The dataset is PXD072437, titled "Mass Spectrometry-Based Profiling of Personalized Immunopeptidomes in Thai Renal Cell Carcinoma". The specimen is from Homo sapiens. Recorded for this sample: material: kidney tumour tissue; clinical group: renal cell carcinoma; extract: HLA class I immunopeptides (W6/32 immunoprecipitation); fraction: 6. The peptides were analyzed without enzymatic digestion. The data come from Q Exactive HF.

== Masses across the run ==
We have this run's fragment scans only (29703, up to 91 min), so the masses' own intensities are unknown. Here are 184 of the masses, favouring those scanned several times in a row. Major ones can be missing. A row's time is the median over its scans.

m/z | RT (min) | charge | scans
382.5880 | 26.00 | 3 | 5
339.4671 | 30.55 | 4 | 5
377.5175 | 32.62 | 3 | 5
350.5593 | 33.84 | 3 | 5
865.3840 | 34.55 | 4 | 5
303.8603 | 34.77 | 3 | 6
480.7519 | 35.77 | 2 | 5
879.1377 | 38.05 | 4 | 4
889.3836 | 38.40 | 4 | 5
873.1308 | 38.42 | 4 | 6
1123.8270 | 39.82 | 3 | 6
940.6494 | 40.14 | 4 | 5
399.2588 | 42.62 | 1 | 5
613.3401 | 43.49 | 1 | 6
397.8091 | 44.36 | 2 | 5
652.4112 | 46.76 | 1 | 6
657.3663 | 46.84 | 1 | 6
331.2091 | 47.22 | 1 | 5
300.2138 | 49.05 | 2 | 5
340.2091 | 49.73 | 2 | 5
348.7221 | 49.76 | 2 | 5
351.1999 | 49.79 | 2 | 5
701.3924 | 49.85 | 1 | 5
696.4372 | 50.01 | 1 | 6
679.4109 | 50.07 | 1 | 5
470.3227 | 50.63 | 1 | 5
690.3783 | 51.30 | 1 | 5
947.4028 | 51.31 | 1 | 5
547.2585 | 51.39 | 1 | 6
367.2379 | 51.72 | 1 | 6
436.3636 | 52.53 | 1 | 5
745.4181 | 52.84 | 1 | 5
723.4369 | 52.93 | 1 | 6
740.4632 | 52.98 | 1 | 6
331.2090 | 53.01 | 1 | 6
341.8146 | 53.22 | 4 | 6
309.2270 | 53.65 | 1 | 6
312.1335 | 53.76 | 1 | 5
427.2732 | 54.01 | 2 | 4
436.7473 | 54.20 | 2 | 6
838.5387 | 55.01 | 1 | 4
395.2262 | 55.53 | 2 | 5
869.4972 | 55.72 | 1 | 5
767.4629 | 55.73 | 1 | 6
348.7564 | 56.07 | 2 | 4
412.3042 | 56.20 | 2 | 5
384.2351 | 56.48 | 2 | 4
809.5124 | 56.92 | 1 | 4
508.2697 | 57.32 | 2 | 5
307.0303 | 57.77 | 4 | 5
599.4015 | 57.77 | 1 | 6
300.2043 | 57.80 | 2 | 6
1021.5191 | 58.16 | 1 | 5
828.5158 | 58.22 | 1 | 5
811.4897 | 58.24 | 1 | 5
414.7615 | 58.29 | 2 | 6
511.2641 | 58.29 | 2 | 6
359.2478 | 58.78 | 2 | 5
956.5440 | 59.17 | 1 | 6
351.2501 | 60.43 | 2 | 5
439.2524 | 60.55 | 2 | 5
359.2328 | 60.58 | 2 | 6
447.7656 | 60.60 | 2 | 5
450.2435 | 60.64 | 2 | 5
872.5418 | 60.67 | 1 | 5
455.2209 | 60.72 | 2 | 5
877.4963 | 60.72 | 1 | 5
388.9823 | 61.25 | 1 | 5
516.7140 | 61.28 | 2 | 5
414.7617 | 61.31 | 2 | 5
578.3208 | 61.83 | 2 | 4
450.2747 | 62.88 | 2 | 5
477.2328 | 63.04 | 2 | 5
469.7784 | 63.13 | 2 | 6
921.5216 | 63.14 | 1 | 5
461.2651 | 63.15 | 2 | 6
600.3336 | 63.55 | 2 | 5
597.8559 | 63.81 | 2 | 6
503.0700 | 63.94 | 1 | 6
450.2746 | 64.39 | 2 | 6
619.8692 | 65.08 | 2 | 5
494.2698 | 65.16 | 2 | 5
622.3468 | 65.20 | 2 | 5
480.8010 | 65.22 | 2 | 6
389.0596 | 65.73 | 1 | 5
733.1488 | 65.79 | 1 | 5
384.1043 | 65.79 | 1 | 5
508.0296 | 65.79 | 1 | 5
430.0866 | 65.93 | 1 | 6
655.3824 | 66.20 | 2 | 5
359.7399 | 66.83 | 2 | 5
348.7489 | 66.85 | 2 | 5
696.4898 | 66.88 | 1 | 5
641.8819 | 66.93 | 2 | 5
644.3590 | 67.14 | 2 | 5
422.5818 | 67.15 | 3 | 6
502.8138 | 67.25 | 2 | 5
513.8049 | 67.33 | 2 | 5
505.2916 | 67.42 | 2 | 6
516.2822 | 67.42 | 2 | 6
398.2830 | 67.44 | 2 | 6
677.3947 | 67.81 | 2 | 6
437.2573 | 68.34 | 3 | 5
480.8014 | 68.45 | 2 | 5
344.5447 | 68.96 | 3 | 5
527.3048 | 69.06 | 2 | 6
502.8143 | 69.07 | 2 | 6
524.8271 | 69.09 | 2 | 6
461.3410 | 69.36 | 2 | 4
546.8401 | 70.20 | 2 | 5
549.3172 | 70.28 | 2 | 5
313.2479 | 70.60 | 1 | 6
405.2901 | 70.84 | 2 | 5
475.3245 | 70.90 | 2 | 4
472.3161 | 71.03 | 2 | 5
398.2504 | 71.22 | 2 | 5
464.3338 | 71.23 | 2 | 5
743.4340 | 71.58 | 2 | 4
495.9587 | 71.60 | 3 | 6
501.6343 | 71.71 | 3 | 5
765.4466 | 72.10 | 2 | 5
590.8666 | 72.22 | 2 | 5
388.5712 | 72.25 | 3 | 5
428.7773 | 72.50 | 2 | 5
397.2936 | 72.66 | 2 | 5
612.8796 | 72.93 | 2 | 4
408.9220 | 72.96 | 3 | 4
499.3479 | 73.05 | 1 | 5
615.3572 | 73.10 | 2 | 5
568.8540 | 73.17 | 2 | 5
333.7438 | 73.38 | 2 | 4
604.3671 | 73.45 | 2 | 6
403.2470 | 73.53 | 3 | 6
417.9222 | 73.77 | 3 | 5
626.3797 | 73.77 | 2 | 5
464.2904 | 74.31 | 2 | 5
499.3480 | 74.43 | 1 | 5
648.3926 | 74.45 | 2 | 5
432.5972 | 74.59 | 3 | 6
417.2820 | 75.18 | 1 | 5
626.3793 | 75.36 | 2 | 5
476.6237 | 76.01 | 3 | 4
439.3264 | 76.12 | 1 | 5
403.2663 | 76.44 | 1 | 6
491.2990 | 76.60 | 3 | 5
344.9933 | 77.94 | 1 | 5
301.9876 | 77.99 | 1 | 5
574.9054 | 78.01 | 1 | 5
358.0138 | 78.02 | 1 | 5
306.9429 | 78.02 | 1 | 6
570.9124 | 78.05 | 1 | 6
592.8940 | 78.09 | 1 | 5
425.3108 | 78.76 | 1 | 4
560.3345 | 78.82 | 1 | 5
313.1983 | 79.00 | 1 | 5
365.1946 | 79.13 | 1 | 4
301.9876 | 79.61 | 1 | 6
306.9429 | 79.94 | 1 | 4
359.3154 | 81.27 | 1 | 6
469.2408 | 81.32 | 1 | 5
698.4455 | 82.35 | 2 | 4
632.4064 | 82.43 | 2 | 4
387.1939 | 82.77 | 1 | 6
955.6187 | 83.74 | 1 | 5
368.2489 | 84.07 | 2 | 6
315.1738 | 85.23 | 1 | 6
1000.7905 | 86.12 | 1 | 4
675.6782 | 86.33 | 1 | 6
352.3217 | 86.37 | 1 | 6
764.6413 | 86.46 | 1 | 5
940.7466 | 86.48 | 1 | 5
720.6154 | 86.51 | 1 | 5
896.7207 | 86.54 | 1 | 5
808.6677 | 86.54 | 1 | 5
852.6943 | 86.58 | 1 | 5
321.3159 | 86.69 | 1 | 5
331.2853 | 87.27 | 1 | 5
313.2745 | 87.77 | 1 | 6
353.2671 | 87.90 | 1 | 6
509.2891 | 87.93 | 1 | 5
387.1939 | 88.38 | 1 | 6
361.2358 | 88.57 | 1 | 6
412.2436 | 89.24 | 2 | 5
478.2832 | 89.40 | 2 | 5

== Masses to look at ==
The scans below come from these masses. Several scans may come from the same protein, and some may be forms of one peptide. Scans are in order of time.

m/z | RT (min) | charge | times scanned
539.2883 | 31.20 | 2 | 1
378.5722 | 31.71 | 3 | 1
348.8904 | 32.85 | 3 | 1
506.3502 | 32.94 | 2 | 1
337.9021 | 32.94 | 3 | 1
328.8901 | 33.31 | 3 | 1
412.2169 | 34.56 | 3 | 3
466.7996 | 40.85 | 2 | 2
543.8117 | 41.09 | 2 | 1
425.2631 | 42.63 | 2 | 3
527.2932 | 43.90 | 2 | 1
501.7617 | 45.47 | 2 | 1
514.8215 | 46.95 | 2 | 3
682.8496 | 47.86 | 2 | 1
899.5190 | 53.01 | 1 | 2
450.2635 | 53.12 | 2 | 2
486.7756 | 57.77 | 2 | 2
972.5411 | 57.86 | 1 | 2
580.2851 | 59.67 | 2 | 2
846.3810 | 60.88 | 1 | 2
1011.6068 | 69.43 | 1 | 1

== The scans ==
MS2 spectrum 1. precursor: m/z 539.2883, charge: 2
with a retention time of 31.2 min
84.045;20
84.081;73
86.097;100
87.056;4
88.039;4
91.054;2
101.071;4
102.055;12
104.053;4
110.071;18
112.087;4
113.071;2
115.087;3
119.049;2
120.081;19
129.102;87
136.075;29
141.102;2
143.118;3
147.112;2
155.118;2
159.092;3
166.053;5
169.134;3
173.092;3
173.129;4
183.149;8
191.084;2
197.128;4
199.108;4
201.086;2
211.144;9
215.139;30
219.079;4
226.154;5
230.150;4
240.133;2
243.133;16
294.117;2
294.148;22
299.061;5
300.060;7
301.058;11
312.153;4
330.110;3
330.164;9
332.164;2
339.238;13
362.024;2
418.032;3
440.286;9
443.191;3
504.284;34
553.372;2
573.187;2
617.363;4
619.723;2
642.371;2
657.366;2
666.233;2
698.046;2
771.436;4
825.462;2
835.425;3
Proposed sequence: LESMIPIKM(+15.99), probability 99%
Assigned peaks: 84.045 E-18 immonium, 84.081 K-17 immonium, 86.097 L/I immonium, 102.055 E immonium, 104.053 M immonium, 166.053 y(1), 215.139 a(2), 230.150 y(2)-64, 243.133 b(2), 294.148 y(2), 312.153 b(3)-18, 330.164 b(3), 332.164 int. SMI, 339.238 int. PIK, 440.286 y(4)-64, 443.191 b(4)-18, 504.284 y(4), 553.372 y(5)-64, 617.363 y(5), 771.436 y(7)-64

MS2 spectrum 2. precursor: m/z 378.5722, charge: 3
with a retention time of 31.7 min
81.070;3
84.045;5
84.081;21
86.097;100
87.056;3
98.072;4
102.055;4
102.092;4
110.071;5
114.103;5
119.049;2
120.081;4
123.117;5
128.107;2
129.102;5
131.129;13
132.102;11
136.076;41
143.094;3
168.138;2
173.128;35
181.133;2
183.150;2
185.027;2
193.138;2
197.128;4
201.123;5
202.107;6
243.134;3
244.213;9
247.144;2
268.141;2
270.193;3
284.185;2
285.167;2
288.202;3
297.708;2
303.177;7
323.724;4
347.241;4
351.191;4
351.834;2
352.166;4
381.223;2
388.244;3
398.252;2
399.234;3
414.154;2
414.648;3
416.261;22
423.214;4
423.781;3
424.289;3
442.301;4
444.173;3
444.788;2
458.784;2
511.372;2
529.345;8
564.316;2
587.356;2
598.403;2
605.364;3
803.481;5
Proposed sequence: KLLSYIQRL, probability 99%
Assigned peaks: 84.045 Q-17 immonium, 84.081 K-17 immonium, 86.097 L/I immonium, 132.102 y(1), 136.076 Y immonium, 173.128 int. LS-28, 201.123 int. LS, 270.193 y(2)-18, 285.167 int. QR, 288.202 y(2), 398.252 y(3)-18, 399.234 y(3)-17, 416.261 y(3), 424.289 b(4)-18, 442.301 b(4), 529.345 y(4), 587.356 b(5)-18, 605.364 b(5)

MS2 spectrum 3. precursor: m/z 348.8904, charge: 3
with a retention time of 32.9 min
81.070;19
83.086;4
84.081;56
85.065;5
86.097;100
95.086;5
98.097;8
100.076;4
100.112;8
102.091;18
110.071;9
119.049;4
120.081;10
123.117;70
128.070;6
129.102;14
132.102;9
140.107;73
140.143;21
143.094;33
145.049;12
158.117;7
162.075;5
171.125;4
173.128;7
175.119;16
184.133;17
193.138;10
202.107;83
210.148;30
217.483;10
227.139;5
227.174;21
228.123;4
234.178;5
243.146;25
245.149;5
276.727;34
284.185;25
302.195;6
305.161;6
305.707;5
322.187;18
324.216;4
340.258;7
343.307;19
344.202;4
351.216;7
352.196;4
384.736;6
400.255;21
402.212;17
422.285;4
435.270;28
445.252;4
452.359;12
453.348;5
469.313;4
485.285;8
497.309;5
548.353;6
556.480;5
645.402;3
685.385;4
Proposed sequence: KTGLPLIFR, probability 99%
Assigned peaks: 84.081 K-17 immonium, 86.097 L/I immonium, 120.081 F immonium, 175.119 y(1), 305.161 y(2)-17, 322.187 y(2), 400.255 b(4), 435.270 y(3), 469.313 a(5), 497.309 b(5), 548.353 y(4), 645.402 y(5)

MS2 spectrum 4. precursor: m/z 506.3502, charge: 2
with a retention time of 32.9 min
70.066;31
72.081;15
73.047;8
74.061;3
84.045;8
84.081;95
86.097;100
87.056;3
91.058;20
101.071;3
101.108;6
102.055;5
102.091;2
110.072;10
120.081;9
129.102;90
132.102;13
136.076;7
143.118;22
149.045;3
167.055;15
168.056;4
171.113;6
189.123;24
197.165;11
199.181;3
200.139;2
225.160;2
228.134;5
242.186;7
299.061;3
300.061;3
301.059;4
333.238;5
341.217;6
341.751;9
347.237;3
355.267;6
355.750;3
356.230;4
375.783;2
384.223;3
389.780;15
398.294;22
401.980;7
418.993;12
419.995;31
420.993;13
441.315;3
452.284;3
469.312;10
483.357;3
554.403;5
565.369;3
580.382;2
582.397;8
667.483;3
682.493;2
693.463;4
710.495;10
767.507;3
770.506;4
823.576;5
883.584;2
Proposed sequence: KLLKNLIGI, probability 90%; else KINLLKGII, probability 10%
Assigned peaks for the first candidate: 84.081 K-17 immonium, 86.097 L/I immonium, 87.056 N immonium, 101.108 a(1), 132.102 y(1), 171.113 y(2)-18, 189.123 y(2), 225.160 b(2)-17, 242.186 b(2), 341.217 int. NLI, 347.237 b(6)-17^2+, 355.267 b(3), 355.750 b(6)^2+, 356.230 int. LKN, 469.312 int. LLKN, 483.357 b(4), 580.382 b(5)-17, 682.493 a(6), 693.463 b(6)-17, 710.495 b(6), 770.506 y(7), 823.576 b(7), 883.584 y(8)

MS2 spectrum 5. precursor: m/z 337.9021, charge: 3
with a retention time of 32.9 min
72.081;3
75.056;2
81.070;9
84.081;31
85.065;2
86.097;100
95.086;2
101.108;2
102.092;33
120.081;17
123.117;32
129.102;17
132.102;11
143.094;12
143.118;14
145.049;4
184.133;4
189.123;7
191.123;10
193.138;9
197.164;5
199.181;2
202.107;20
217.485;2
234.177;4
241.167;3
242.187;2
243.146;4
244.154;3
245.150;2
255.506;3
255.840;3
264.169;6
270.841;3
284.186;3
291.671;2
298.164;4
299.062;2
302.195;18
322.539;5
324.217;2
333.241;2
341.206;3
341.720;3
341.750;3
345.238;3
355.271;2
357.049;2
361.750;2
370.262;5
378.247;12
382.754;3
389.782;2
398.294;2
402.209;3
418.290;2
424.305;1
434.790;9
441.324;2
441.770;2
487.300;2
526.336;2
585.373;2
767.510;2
Same neutral mass as scan 4, at another charge and at about the same time. Shared peaks include scan 4's b(2), b(3), y(1) and y(2).
Proposed sequence: KLLKNLIGI, probability 85%
Assigned peaks: 84.081 K-17 immonium, 86.097 L/I immonium, 101.108 a(1), 132.102 y(1), 189.123 y(2), 242.187 b(2), 355.271 b(3)

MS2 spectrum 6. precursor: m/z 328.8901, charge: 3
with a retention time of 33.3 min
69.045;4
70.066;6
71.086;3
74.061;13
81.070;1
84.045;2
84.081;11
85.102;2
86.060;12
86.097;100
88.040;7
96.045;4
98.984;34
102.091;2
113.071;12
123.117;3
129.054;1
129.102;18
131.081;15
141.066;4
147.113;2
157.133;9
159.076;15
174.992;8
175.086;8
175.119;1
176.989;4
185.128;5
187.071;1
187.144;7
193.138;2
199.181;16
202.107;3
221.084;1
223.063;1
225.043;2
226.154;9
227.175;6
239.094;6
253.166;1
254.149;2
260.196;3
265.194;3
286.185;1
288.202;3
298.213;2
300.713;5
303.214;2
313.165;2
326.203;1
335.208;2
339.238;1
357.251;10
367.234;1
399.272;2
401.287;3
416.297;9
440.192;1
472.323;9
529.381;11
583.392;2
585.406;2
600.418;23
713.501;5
Proposed sequence: GTLLALLRK, probability 99%
Assigned peaks: 74.061 y(1)^2+, 84.081 K-17 immonium, 86.097 L/I immonium, 129.102 y(1)-18, 131.081 a(2), 141.066 b(2)-18, 147.113 y(1), 157.133 int. LA-28, 159.076 b(2), 185.128 int. LA, 199.181 int. LL-28, 227.175 int. LL, 254.149 b(3)-18, 265.194 y(4)^2+, 286.185 y(2)-17, 298.213 int. LLA, 300.713 y(5)^2+, 303.214 y(2), 357.251 y(6)^2+, 367.234 b(4)-18, 399.272 y(3)-17, 416.297 y(3), 529.381 y(4), 583.392 y(5)-17, 600.418 y(5), 713.501 y(6)

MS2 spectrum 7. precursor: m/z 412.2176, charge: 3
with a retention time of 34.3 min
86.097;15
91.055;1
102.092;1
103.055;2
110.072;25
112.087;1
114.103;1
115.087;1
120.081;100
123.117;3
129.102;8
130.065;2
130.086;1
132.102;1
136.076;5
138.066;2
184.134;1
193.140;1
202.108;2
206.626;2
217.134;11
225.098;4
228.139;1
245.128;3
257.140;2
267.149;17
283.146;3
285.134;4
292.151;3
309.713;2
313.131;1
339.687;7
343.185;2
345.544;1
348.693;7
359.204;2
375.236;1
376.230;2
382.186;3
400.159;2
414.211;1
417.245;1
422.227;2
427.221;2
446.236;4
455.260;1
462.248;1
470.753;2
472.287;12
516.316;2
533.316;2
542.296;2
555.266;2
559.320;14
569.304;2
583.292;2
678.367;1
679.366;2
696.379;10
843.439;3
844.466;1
Proposed sequence: FFPFHSPSRL, probability 99%
Assigned peaks: 86.097 L/I immonium, 110.072 H immonium, 112.087 R-17 immonium, 120.081 F immonium, 132.102 y(1), 217.134 int. FP-28, 225.098 int. HS, 245.128 int. FP, 257.140 int. FH-28, 267.149 a(2), 285.134 int. FH, 339.687 y(6)-18^2+, 348.693 y(6)^2+, 375.236 y(3), 382.186 b(6)^2+, 422.227 y(7)^2+, 455.260 y(4)-17, 470.753 y(8)^2+, 472.287 y(4), 542.296 y(5)-17, 559.320 y(5), 678.367 y(6)-18, 696.379 y(6)

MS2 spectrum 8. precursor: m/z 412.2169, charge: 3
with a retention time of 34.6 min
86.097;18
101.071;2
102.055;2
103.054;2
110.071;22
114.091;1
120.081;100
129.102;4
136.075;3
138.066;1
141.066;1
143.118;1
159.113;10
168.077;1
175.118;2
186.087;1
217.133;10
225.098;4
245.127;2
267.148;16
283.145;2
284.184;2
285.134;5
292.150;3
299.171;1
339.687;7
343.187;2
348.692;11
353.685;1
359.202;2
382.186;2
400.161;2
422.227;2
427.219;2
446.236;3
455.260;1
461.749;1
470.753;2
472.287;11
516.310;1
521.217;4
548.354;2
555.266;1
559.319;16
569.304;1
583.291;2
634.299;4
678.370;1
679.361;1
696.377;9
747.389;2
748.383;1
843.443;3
Same precursor as scan 7 and at about the same time. Shared peaks include that scan's y(4), y(5), y(6), y(6)^2+, y(7)^2+ and y(8)^2+.
Proposed sequence: FFPFHSPSRL, probability 99%
Assigned peaks: 86.097 L/I immonium, 110.071 H immonium, 114.091 y(1)-18, 120.081 F immonium, 217.133 int. FP-28, 225.098 int. HS, 245.127 int. FP, 267.148 a(2), 285.134 int. FH, 339.687 y(6)-18^2+, 348.692 y(6)^2+, 382.186 int. PFH, 422.227 y(7)^2+, 455.260 y(4)-17, 461.749 y(8)-18^2+, 470.753 y(8)^2+, 472.287 y(4), 559.319 y(5), 678.370 y(6)-18, 696.377 y(6), 843.443 y(7)

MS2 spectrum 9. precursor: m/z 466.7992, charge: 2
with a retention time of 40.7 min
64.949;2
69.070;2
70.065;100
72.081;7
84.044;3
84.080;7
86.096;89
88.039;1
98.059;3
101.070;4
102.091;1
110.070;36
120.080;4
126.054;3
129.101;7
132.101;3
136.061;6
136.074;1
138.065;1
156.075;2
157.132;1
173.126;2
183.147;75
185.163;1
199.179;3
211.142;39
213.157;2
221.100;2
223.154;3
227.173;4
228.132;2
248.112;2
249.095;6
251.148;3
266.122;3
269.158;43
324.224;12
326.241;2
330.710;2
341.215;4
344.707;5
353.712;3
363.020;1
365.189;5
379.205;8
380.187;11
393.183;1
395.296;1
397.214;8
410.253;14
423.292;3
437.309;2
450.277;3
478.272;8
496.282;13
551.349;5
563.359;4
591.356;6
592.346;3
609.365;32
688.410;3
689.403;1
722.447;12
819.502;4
Proposed sequence: LPILVQHI, probability 99%
Assigned peaks: 70.065 P immonium, 72.081 V immonium, 84.044 Q-17 immonium, 86.096 L/I immonium, 101.070 Q immonium, 110.070 H immonium, 132.101 y(1), 183.147 a(2), 185.163 int. LV-28, 199.179 int. IL-28, 211.142 b(2), 213.157 int. LV, 227.173 int. IL, 228.132 int. VQ, 251.148 y(2)-18, 266.122 int. QH, 269.158 y(2), 324.224 b(3), 326.241 int. ILV, 341.215 int. LVQ, 365.189 int. VQH, 379.205 y(3)-18, 380.187 y(3)-17, 397.214 y(3), 410.253 y(7)^2+, 423.292 int. PILV, 437.309 b(4), 478.272 y(4)-18, 496.282 y(4), 551.349 int. PILVQ, 609.365 y(5), 688.410 int. PILVQH, 722.447 y(6), 819.502 y(7)

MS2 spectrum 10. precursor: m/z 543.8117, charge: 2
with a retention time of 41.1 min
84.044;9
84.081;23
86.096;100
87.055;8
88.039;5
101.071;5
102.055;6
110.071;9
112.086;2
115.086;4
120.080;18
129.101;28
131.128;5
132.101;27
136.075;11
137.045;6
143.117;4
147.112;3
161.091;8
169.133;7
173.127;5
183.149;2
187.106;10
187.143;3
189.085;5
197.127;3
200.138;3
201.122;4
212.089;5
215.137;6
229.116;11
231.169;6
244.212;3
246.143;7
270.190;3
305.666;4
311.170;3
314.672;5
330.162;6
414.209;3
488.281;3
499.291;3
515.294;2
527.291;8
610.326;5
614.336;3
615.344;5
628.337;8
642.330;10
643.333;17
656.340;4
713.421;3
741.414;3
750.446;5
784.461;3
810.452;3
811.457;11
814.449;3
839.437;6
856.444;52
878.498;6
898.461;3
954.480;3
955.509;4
Proposed sequence: REQITLDVL, probability 99%
Assigned peaks: 84.044 E-18 immonium, 86.096 L/I immonium, 88.039 D immonium, 101.071 Q immonium, 102.055 E immonium, 112.086 R-17 immonium, 132.101 y(1), 187.143 int. IT-28, 197.127 int. IT-18, 201.122 int. LD-28, 215.137 int. IT, 229.116 int. LD, 231.169 y(2), 305.666 b(5)-18^2+, 314.672 b(5)^2+, 330.162 int. TLD, 414.209 b(3), 499.291 a(4), 527.291 b(4), 610.326 b(5)-18, 628.337 b(5), 713.421 a(6), 741.414 b(6), 856.444 b(7), 955.509 b(8)

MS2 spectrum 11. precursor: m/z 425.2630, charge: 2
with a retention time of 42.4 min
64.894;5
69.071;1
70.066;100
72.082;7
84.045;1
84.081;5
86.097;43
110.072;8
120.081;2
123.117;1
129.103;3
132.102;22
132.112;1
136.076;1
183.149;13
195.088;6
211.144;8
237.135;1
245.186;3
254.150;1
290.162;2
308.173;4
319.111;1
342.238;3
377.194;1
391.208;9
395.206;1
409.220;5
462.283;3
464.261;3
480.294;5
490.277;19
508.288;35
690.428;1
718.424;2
Proposed sequence: HGLTVPLI, probability 99%
Assigned peaks: 70.066 P immonium, 72.082 V immonium, 86.097 L/I immonium, 110.072 H immonium, 132.102 y(1), 183.149 int. PL-28, 195.088 b(2), 211.144 int. PL, 245.186 y(2), 290.162 b(3)-18, 308.173 b(3), 342.238 y(3), 391.208 b(4)-18, 409.220 b(4), 480.294 a(5), 490.277 b(5)-18, 508.288 b(5), 690.428 a(7), 718.424 b(7)

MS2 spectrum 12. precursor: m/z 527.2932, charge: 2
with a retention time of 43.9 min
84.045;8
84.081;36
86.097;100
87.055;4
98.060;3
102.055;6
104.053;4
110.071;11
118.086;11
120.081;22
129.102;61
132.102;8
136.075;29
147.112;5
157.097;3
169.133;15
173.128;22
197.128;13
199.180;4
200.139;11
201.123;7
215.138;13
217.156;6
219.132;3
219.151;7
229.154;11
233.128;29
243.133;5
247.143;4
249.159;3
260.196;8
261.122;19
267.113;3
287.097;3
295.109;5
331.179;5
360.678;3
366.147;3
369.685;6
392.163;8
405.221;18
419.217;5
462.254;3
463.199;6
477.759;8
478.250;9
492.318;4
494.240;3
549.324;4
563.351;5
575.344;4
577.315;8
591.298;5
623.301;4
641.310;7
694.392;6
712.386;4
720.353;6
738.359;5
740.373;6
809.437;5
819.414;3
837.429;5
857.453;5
Proposed sequence: VPYMAKFVV, probability 99%
Assigned peaks: 84.081 K-17 immonium, 104.053 M immonium, 118.086 y(1), 120.081 F immonium, 136.075 Y immonium, 169.133 a(2), 197.128 b(2), 217.156 y(2), 331.179 int. MAK, 366.147 int. YMA, 392.163 int. PYM, 419.217 b(7)^2+, 463.199 int. PYMA, 477.759 y(8)^2+, 478.250 int. MAKF, 492.318 y(4), 494.240 int. YMAK, 563.351 y(5), 591.298 int. PYMAK, 694.392 y(6), 738.359 int. PYMAKF, 809.437 a(7), 819.414 b(7)-18, 837.429 b(7), 857.453 y(7)

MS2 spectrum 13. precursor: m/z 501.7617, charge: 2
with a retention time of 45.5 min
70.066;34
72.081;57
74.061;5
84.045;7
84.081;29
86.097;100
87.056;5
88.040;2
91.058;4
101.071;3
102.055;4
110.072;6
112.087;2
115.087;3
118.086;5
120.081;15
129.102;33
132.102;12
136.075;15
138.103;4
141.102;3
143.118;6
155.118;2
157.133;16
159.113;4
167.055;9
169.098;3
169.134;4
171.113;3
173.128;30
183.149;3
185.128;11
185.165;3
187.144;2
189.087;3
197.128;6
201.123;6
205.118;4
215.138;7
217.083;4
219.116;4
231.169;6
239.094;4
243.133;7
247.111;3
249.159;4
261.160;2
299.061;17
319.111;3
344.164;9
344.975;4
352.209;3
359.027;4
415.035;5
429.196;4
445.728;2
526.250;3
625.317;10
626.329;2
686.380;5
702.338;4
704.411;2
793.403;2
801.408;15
Proposed sequence: IEADPVM(+15.99)VL, probability 99%
Assigned peaks: 70.066 P immonium, 72.081 V immonium, 84.045 E-18 immonium, 86.097 L/I immonium, 88.040 D immonium, 102.055 E immonium, 132.102 y(1), 169.134 int. PV-28, 197.128 int. PV, 215.138 a(2), 219.116 int. VM(+15.99)-28, 231.169 y(2), 243.133 b(2), 247.111 int. VM(+15.99), 344.164 int. PVM(+15.99), 429.196 b(4), 526.250 b(5), 625.317 b(6)

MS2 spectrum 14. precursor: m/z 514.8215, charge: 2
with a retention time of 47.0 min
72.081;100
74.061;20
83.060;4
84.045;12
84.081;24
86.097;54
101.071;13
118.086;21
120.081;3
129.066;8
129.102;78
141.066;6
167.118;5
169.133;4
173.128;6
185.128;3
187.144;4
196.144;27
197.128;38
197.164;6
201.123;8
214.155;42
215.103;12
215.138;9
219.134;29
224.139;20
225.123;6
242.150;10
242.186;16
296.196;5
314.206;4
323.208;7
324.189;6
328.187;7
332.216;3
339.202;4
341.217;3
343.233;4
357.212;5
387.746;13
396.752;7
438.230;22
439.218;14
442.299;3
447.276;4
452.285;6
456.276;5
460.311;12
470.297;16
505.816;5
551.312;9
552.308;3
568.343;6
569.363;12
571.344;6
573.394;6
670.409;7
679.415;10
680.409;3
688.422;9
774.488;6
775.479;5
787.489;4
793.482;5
Proposed sequence: QLVDLKLTV, probability 99%
Assigned peaks: 72.081 V immonium, 74.061 T immonium, 84.045 Q-17 immonium, 84.081 K-17 immonium, 86.097 L/I immonium, 101.071 a(1), 118.086 y(1), 187.144 int. LT-28, 197.128 int. LT-18, 201.123 y(2)-18, 214.155 a(2), 215.103 int. VD, 215.138 int. LT, 219.134 y(2), 224.139 b(2)-18, 225.123 b(2)-17, 242.150 b(2), 242.186 int. LK, 314.206 y(3)-18, 323.208 b(3)-18, 324.189 b(3)-17, 328.187 int. LVD, 332.216 y(3), 341.217 b(3), 343.233 int. KLT, 357.212 int. DLK, 396.752 b(7)-18^2+, 438.230 b(4)-18, 439.218 b(4)-17, 442.299 y(4)-18, 447.276 b(8)-18^2+, 456.276 b(8)^2+, 460.311 y(4), 470.297 int. DLKL, 505.816 p-18^2+, 551.312 b(5)-18, 573.394 y(5), 670.409 y(6)-18, 679.415 b(6)-18, 688.422 y(6), 787.489 y(7), 793.482 b(7)-17

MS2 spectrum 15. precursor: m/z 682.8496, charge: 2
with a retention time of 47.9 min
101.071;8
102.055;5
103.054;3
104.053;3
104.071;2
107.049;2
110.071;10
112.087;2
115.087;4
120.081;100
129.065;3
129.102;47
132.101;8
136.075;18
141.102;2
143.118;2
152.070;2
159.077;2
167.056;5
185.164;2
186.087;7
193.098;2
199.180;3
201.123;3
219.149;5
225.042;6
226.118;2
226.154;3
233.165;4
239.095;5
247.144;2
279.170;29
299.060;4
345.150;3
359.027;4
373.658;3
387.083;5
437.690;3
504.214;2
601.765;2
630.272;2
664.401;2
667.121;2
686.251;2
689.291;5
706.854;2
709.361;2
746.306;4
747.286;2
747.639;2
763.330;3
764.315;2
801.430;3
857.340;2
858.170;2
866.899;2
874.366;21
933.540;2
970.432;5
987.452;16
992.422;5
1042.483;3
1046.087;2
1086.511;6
Proposed sequence: KEMDNAGQLVFL, probability 99%
Assigned peaks: 101.071 Q immonium, 102.055 E immonium, 104.053 M immonium, 120.081 F immonium, 129.065 int. AG, 132.101 y(1), 186.087 int. NA, 219.149 int. VF-28, 247.144 int. VF, 279.170 y(2), 345.150 b(6)^2+, 373.658 b(7)^2+, 437.690 b(8)^2+, 504.214 b(4), 689.291 b(6), 746.306 b(7), 857.340 b(8)-17, 874.366 b(8), 970.432 b(9)-17, 987.452 b(9), 1086.511 b(10)

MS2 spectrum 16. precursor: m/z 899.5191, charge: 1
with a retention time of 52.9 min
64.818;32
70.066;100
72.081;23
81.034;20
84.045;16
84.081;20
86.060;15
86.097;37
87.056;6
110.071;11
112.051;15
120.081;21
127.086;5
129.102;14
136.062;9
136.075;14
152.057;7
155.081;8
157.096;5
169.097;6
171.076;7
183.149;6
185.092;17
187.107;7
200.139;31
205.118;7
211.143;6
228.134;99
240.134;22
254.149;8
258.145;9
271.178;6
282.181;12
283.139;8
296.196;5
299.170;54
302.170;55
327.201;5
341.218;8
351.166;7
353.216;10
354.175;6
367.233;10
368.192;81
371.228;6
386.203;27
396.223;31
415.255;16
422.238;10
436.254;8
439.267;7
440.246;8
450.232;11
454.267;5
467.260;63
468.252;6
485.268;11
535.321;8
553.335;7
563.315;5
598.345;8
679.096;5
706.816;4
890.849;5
Proposed sequence: NLASVLPSV, probability 99%
Assigned peaks: 70.066 P immonium, 72.081 V immonium, 86.097 L/I immonium, 87.056 a(1), 157.096 int. PS-28, 183.149 int. LP-28, 185.092 int. PS, 187.107 y(2)-18, 200.139 a(2), 205.118 y(2), 211.143 int. LP, 228.134 b(2), 240.134 int. ASV-18, 258.145 int. ASV, 271.178 a(3), 299.170 b(3), 302.170 y(3), 368.192 b(4)-18, 371.228 int. LASV, 386.203 b(4), 415.255 y(4), 467.260 b(5)-18, 485.268 b(5)

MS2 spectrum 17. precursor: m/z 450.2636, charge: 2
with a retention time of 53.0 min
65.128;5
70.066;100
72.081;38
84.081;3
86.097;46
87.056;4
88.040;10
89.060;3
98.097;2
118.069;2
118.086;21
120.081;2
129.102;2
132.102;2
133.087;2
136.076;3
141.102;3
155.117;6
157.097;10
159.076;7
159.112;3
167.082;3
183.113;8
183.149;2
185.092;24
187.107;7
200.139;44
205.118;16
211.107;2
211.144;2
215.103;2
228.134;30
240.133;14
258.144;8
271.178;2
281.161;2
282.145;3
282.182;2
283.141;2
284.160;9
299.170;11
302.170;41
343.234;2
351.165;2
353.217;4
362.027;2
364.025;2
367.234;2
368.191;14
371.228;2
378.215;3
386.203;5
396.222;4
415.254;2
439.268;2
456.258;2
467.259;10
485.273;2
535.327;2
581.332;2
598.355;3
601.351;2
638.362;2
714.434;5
The same neutral mass as scan 16, in a different charge state and at about the same time. Recurring here: scan 16's b(2), b(3), b(4), b(5), y(2), y(3) and y(4).
Proposed sequence: NLASVLPSV, probability 99%
Assigned peaks: 70.066 P immonium, 72.081 V immonium, 86.097 L/I immonium, 87.056 a(1), 118.086 y(1), 157.097 int. PS-28, 159.076 int. AS, 167.082 int. PS-18, 183.149 int. LP-28, 185.092 int. PS, 187.107 y(2)-18, 200.139 a(2), 205.118 y(2), 211.107 b(2)-17, 211.144 int. LP, 228.134 b(2), 240.133 int. ASV-18, 258.144 int. ASV, 271.178 a(3), 281.161 b(3)-18, 282.145 b(3)-17, 284.160 y(3)-18, 299.170 b(3), 302.170 y(3), 368.191 b(4)-18, 371.228 int. LASV, 386.203 b(4), 415.254 y(4), 467.259 b(5)-18, 485.273 b(5), 581.332 b(6)-17, 598.355 b(6), 601.351 y(6)

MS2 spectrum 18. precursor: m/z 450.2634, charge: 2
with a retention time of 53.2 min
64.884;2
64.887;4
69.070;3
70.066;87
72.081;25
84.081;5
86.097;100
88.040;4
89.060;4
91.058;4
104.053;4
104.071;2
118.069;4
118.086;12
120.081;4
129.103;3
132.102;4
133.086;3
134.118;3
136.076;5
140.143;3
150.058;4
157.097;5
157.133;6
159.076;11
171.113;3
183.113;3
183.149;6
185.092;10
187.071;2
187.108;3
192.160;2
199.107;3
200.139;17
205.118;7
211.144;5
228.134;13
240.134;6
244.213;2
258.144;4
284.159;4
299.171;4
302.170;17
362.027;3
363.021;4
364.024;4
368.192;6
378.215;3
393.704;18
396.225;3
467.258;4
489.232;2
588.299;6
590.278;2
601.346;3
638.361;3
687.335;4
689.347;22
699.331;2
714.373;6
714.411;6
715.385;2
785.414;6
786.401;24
Same precursor as scan 17 and at about the same time. The peaks in common include that scan's b(2), b(3), y(1), y(2) and y(3).
Proposed sequence: NLASVLPSV, probability 95%
Assigned peaks: 70.066 P immonium, 72.081 V immonium, 86.097 L/I immonium, 118.086 y(1), 157.097 int. PS-28, 159.076 int. AS, 183.149 int. LP-28, 185.092 int. PS, 187.108 y(2)-18, 200.139 a(2), 205.118 y(2), 211.144 int. LP, 228.134 b(2), 240.134 int. ASV-18, 258.144 int. ASV, 284.159 y(3)-18, 299.171 b(3), 302.170 y(3), 368.192 b(4)-18, 467.258 b(5)-18

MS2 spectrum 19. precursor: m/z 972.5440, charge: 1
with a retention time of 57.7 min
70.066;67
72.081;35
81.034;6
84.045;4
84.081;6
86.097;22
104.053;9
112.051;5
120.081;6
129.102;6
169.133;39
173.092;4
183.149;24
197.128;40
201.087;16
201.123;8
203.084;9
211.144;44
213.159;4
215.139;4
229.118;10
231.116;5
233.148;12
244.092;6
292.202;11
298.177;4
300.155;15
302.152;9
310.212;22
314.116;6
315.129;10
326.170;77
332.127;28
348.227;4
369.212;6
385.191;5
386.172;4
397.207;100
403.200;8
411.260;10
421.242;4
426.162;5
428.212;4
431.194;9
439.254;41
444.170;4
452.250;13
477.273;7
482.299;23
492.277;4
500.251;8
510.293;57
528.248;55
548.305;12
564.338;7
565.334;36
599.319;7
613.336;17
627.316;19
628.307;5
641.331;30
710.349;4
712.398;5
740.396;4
Proposed sequence: LPVEAMVTI, probability 98%
Assigned peaks: 70.066 P immonium, 72.081 V immonium, 84.045 E-18 immonium, 86.097 L/I immonium, 104.053 M immonium, 183.149 a(2), 211.144 b(2), 215.139 y(2)-18, 233.148 y(2), 300.155 int. VEA, 302.152 int. AMV, 310.212 b(3), 314.116 int. EAM-18, 326.170 int. PVE, 332.127 int. EAM, 397.207 int. PVEA, 403.200 int. AMVT, 411.260 a(4), 421.242 b(4)-18, 431.194 int. VEAM, 439.254 b(4), 482.299 a(5), 492.277 b(5)-18, 510.293 b(5), 528.248 int. PVEAM, 613.336 a(6), 627.316 int. PVEAMV, 641.331 b(6), 740.396 b(7)

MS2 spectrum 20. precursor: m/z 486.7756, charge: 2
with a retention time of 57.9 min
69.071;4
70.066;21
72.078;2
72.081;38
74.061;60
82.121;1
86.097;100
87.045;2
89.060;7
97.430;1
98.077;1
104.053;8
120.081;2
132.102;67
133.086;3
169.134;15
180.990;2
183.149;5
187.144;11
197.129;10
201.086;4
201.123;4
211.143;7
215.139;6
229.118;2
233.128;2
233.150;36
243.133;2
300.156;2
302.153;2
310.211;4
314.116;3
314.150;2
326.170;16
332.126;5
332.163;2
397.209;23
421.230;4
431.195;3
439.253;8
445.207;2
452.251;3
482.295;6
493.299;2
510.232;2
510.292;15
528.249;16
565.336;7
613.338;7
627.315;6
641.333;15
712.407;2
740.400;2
The same neutral mass as scan 19, in a different charge state and at about the same time. Shared peaks include that scan's b(2), b(3), b(4), b(5), b(6), b(7) and y(2).
Proposed sequence: LPVEAMVTI, probability 99%
Assigned peaks: 70.066 P immonium, 72.081 V immonium, 74.061 T immonium, 86.097 L/I immonium, 104.053 M immonium, 132.102 y(1), 169.134 int. PV-28, 183.149 a(2), 197.129 int. PV, 201.086 int. EA, 201.123 int. VT, 211.143 b(2), 215.139 y(2)-18, 229.118 int. VE, 233.150 y(2), 300.156 int. VEA, 302.153 int. AMV, 310.211 b(3), 314.116 int. EAM-18, 326.170 int. PVE, 332.126 int. EAM, 332.163 int. MVT, 397.209 int. PVEA, 431.195 int. VEAM, 439.253 b(4), 482.295 a(5), 510.292 b(5), 528.249 int. PVEAM, 613.338 a(6), 627.315 int. PVEAMV, 641.333 b(6), 712.407 a(7), 740.400 b(7)

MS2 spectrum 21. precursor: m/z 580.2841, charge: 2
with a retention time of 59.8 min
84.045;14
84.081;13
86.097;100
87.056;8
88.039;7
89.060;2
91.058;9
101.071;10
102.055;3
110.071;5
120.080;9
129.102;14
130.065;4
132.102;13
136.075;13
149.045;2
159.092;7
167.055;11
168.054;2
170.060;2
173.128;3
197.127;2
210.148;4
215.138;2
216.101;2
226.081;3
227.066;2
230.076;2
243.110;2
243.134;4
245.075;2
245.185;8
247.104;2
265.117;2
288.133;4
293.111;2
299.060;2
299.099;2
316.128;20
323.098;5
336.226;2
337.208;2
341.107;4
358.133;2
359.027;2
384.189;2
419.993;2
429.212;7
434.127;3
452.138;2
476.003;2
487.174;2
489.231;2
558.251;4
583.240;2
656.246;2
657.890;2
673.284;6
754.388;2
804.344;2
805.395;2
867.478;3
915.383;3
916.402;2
Proposed sequence: WEIEDNQLL, probability 99%
Assigned peaks: 84.045 E-18 immonium, 86.097 L/I immonium, 87.056 N immonium, 88.039 D immonium, 101.071 Q immonium, 102.055 E immonium, 132.102 y(1), 159.092 W immonium, 215.138 int. EI-28, 227.066 int. ED-18, 230.076 int. DN, 243.110 int. NQ, 243.134 int. EI, 245.075 int. ED, 245.185 y(2), 288.133 a(2), 316.128 b(2), 358.133 int. DNQ, 429.212 b(3), 487.174 int. EDNQ, 558.251 b(4), 673.284 b(5), 915.383 b(7)

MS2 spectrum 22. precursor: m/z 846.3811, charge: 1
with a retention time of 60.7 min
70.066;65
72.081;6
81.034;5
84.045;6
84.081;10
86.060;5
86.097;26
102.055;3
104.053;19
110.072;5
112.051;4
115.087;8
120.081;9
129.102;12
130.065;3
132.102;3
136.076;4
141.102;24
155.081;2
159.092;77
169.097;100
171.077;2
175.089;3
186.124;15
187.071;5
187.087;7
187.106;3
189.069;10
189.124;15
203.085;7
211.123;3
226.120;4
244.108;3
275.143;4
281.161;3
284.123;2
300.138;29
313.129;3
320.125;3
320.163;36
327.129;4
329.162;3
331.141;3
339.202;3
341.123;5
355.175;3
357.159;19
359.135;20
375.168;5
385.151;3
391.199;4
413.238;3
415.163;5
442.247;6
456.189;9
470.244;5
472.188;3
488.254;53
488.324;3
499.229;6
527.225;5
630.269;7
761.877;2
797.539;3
Proposed sequence: DGWPAMGI, probability 98%
Assigned peaks: 70.066 P immonium, 86.097 L/I immonium, 104.053 M immonium, 132.102 y(1), 141.102 int. PA-28, 159.092 W immonium, 169.097 int. PA, 175.089 int. AM-28, 189.069 int. MG, 189.124 y(2), 203.085 int. AM, 244.108 int. GW, 300.138 int. PAM, 320.163 y(3), 331.141 a(3), 355.175 int. WPA, 357.159 int. PAMG, 359.135 b(3), 391.199 y(4), 456.189 b(4), 488.254 y(5), 499.229 a(5), 527.225 b(5)

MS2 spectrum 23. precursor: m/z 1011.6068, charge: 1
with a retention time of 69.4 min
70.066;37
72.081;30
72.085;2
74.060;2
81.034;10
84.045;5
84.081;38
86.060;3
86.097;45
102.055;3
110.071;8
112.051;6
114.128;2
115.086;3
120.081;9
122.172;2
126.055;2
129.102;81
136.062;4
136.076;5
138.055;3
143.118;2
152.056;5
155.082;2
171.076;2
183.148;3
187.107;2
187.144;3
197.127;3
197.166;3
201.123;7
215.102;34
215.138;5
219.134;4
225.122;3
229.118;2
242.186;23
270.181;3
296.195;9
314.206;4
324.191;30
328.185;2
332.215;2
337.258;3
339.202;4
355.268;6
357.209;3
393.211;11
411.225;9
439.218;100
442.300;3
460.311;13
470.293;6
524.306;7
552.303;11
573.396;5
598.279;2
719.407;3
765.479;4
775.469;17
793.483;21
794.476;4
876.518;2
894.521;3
Compared with scan 14, the neutral mass is about 17.03 Da lighter. Recurring here: scan 14's y(2), y(3), y(4) and y(5). Moved by the same mass: that scan's b(2) to 225.122, b(3) to 324.191.
Proposed sequence: (-17.03)-QLVDLKLTV, probability 99%
Assigned peaks: 72.081 V immonium, 74.060 T immonium, 84.045 a(1), 84.081 K-17 immonium, 86.097 L/I immonium, 187.107 int. VD-28, 187.144 int. LT-28, 197.127 a(2), 201.123 y(2)-18, 215.102 int. VD, 215.138 int. LT, 219.134 y(2), 225.122 b(2), 229.118 int. DL, 242.186 int. LK, 296.195 a(3), 314.206 y(3)-18, 324.191 b(3), 328.185 int. LVD, 332.215 y(3), 355.268 int. LKL, 357.209 int. DLK, 411.225 a(4), 439.218 b(4), 442.300 y(4)-18, 460.311 y(4), 470.293 int. DLKL, 524.306 a(5), 552.303 b(5), 573.396 y(5), 765.479 a(7), 775.469 b(7)-18, 793.483 b(7), 876.518 b(8)-18, 894.521 b(8)

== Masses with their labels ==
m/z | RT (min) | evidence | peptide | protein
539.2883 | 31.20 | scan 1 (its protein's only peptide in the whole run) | LESMIPIKM(+15.99) | YIPF3 (rests on one peptide)
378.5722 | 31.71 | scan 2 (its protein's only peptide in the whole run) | KLLSYIQRL | SAMHD1 (rests on one peptide)
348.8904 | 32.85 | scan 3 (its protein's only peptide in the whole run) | KTGLPLIFR | VPS13D (rests on one peptide)
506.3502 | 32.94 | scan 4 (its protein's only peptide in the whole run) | KLLKNLIGI | GIMAP8 (rests on one peptide)
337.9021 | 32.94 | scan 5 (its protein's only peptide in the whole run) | KLLKNLIGI | GIMAP8 (rests on one peptide)
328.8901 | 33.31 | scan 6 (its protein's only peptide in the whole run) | GTLLALLRK | SELP (rests on one peptide)
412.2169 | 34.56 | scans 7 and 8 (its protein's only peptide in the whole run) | FFPFHSPSRL | CRYAB (rests on one peptide)
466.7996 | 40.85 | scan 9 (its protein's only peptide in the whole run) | LPILVQHI | MYBBP1A (rests on one peptide)
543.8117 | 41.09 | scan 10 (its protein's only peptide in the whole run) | REQITLDVL | TNKS2 (rests on one peptide)
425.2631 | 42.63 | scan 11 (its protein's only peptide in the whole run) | HGLTVPLI | ATP6V0E1 (rests on one peptide)
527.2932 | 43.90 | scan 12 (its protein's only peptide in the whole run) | VPYMAKFVV | ANK2 (or a close relative) (rests on one peptide)
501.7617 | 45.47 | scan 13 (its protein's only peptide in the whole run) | IEADPVM(+15.99)VL | SCAI (rests on one peptide)
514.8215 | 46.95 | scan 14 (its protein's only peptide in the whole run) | QLVDLKLTV | MAPRE3 (rests on one peptide)
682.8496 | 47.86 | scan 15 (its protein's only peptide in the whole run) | KEMDNAGQLVFL | PPT1 (rests on one peptide)
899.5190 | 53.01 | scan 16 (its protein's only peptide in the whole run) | NLASVLPSV | RAVER2 (rests on one peptide)
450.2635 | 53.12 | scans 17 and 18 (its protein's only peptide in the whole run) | NLASVLPSV | RAVER2 (rests on one peptide)
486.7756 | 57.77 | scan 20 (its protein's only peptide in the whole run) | LPVEAMVTI | WRNIP1 (rests on one peptide)
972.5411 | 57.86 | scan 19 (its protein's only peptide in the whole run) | LPVEAMVTI | WRNIP1 (rests on one peptide)
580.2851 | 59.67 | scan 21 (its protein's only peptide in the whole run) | WEIEDNQLL | ELP2 (rests on one peptide)
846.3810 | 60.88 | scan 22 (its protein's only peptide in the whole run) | DGWPAMGI | DDX5 (rests on one peptide)
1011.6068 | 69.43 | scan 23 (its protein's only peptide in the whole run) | (-17.03)-QLVDLKLTV | MAPRE3 (rests on one peptide)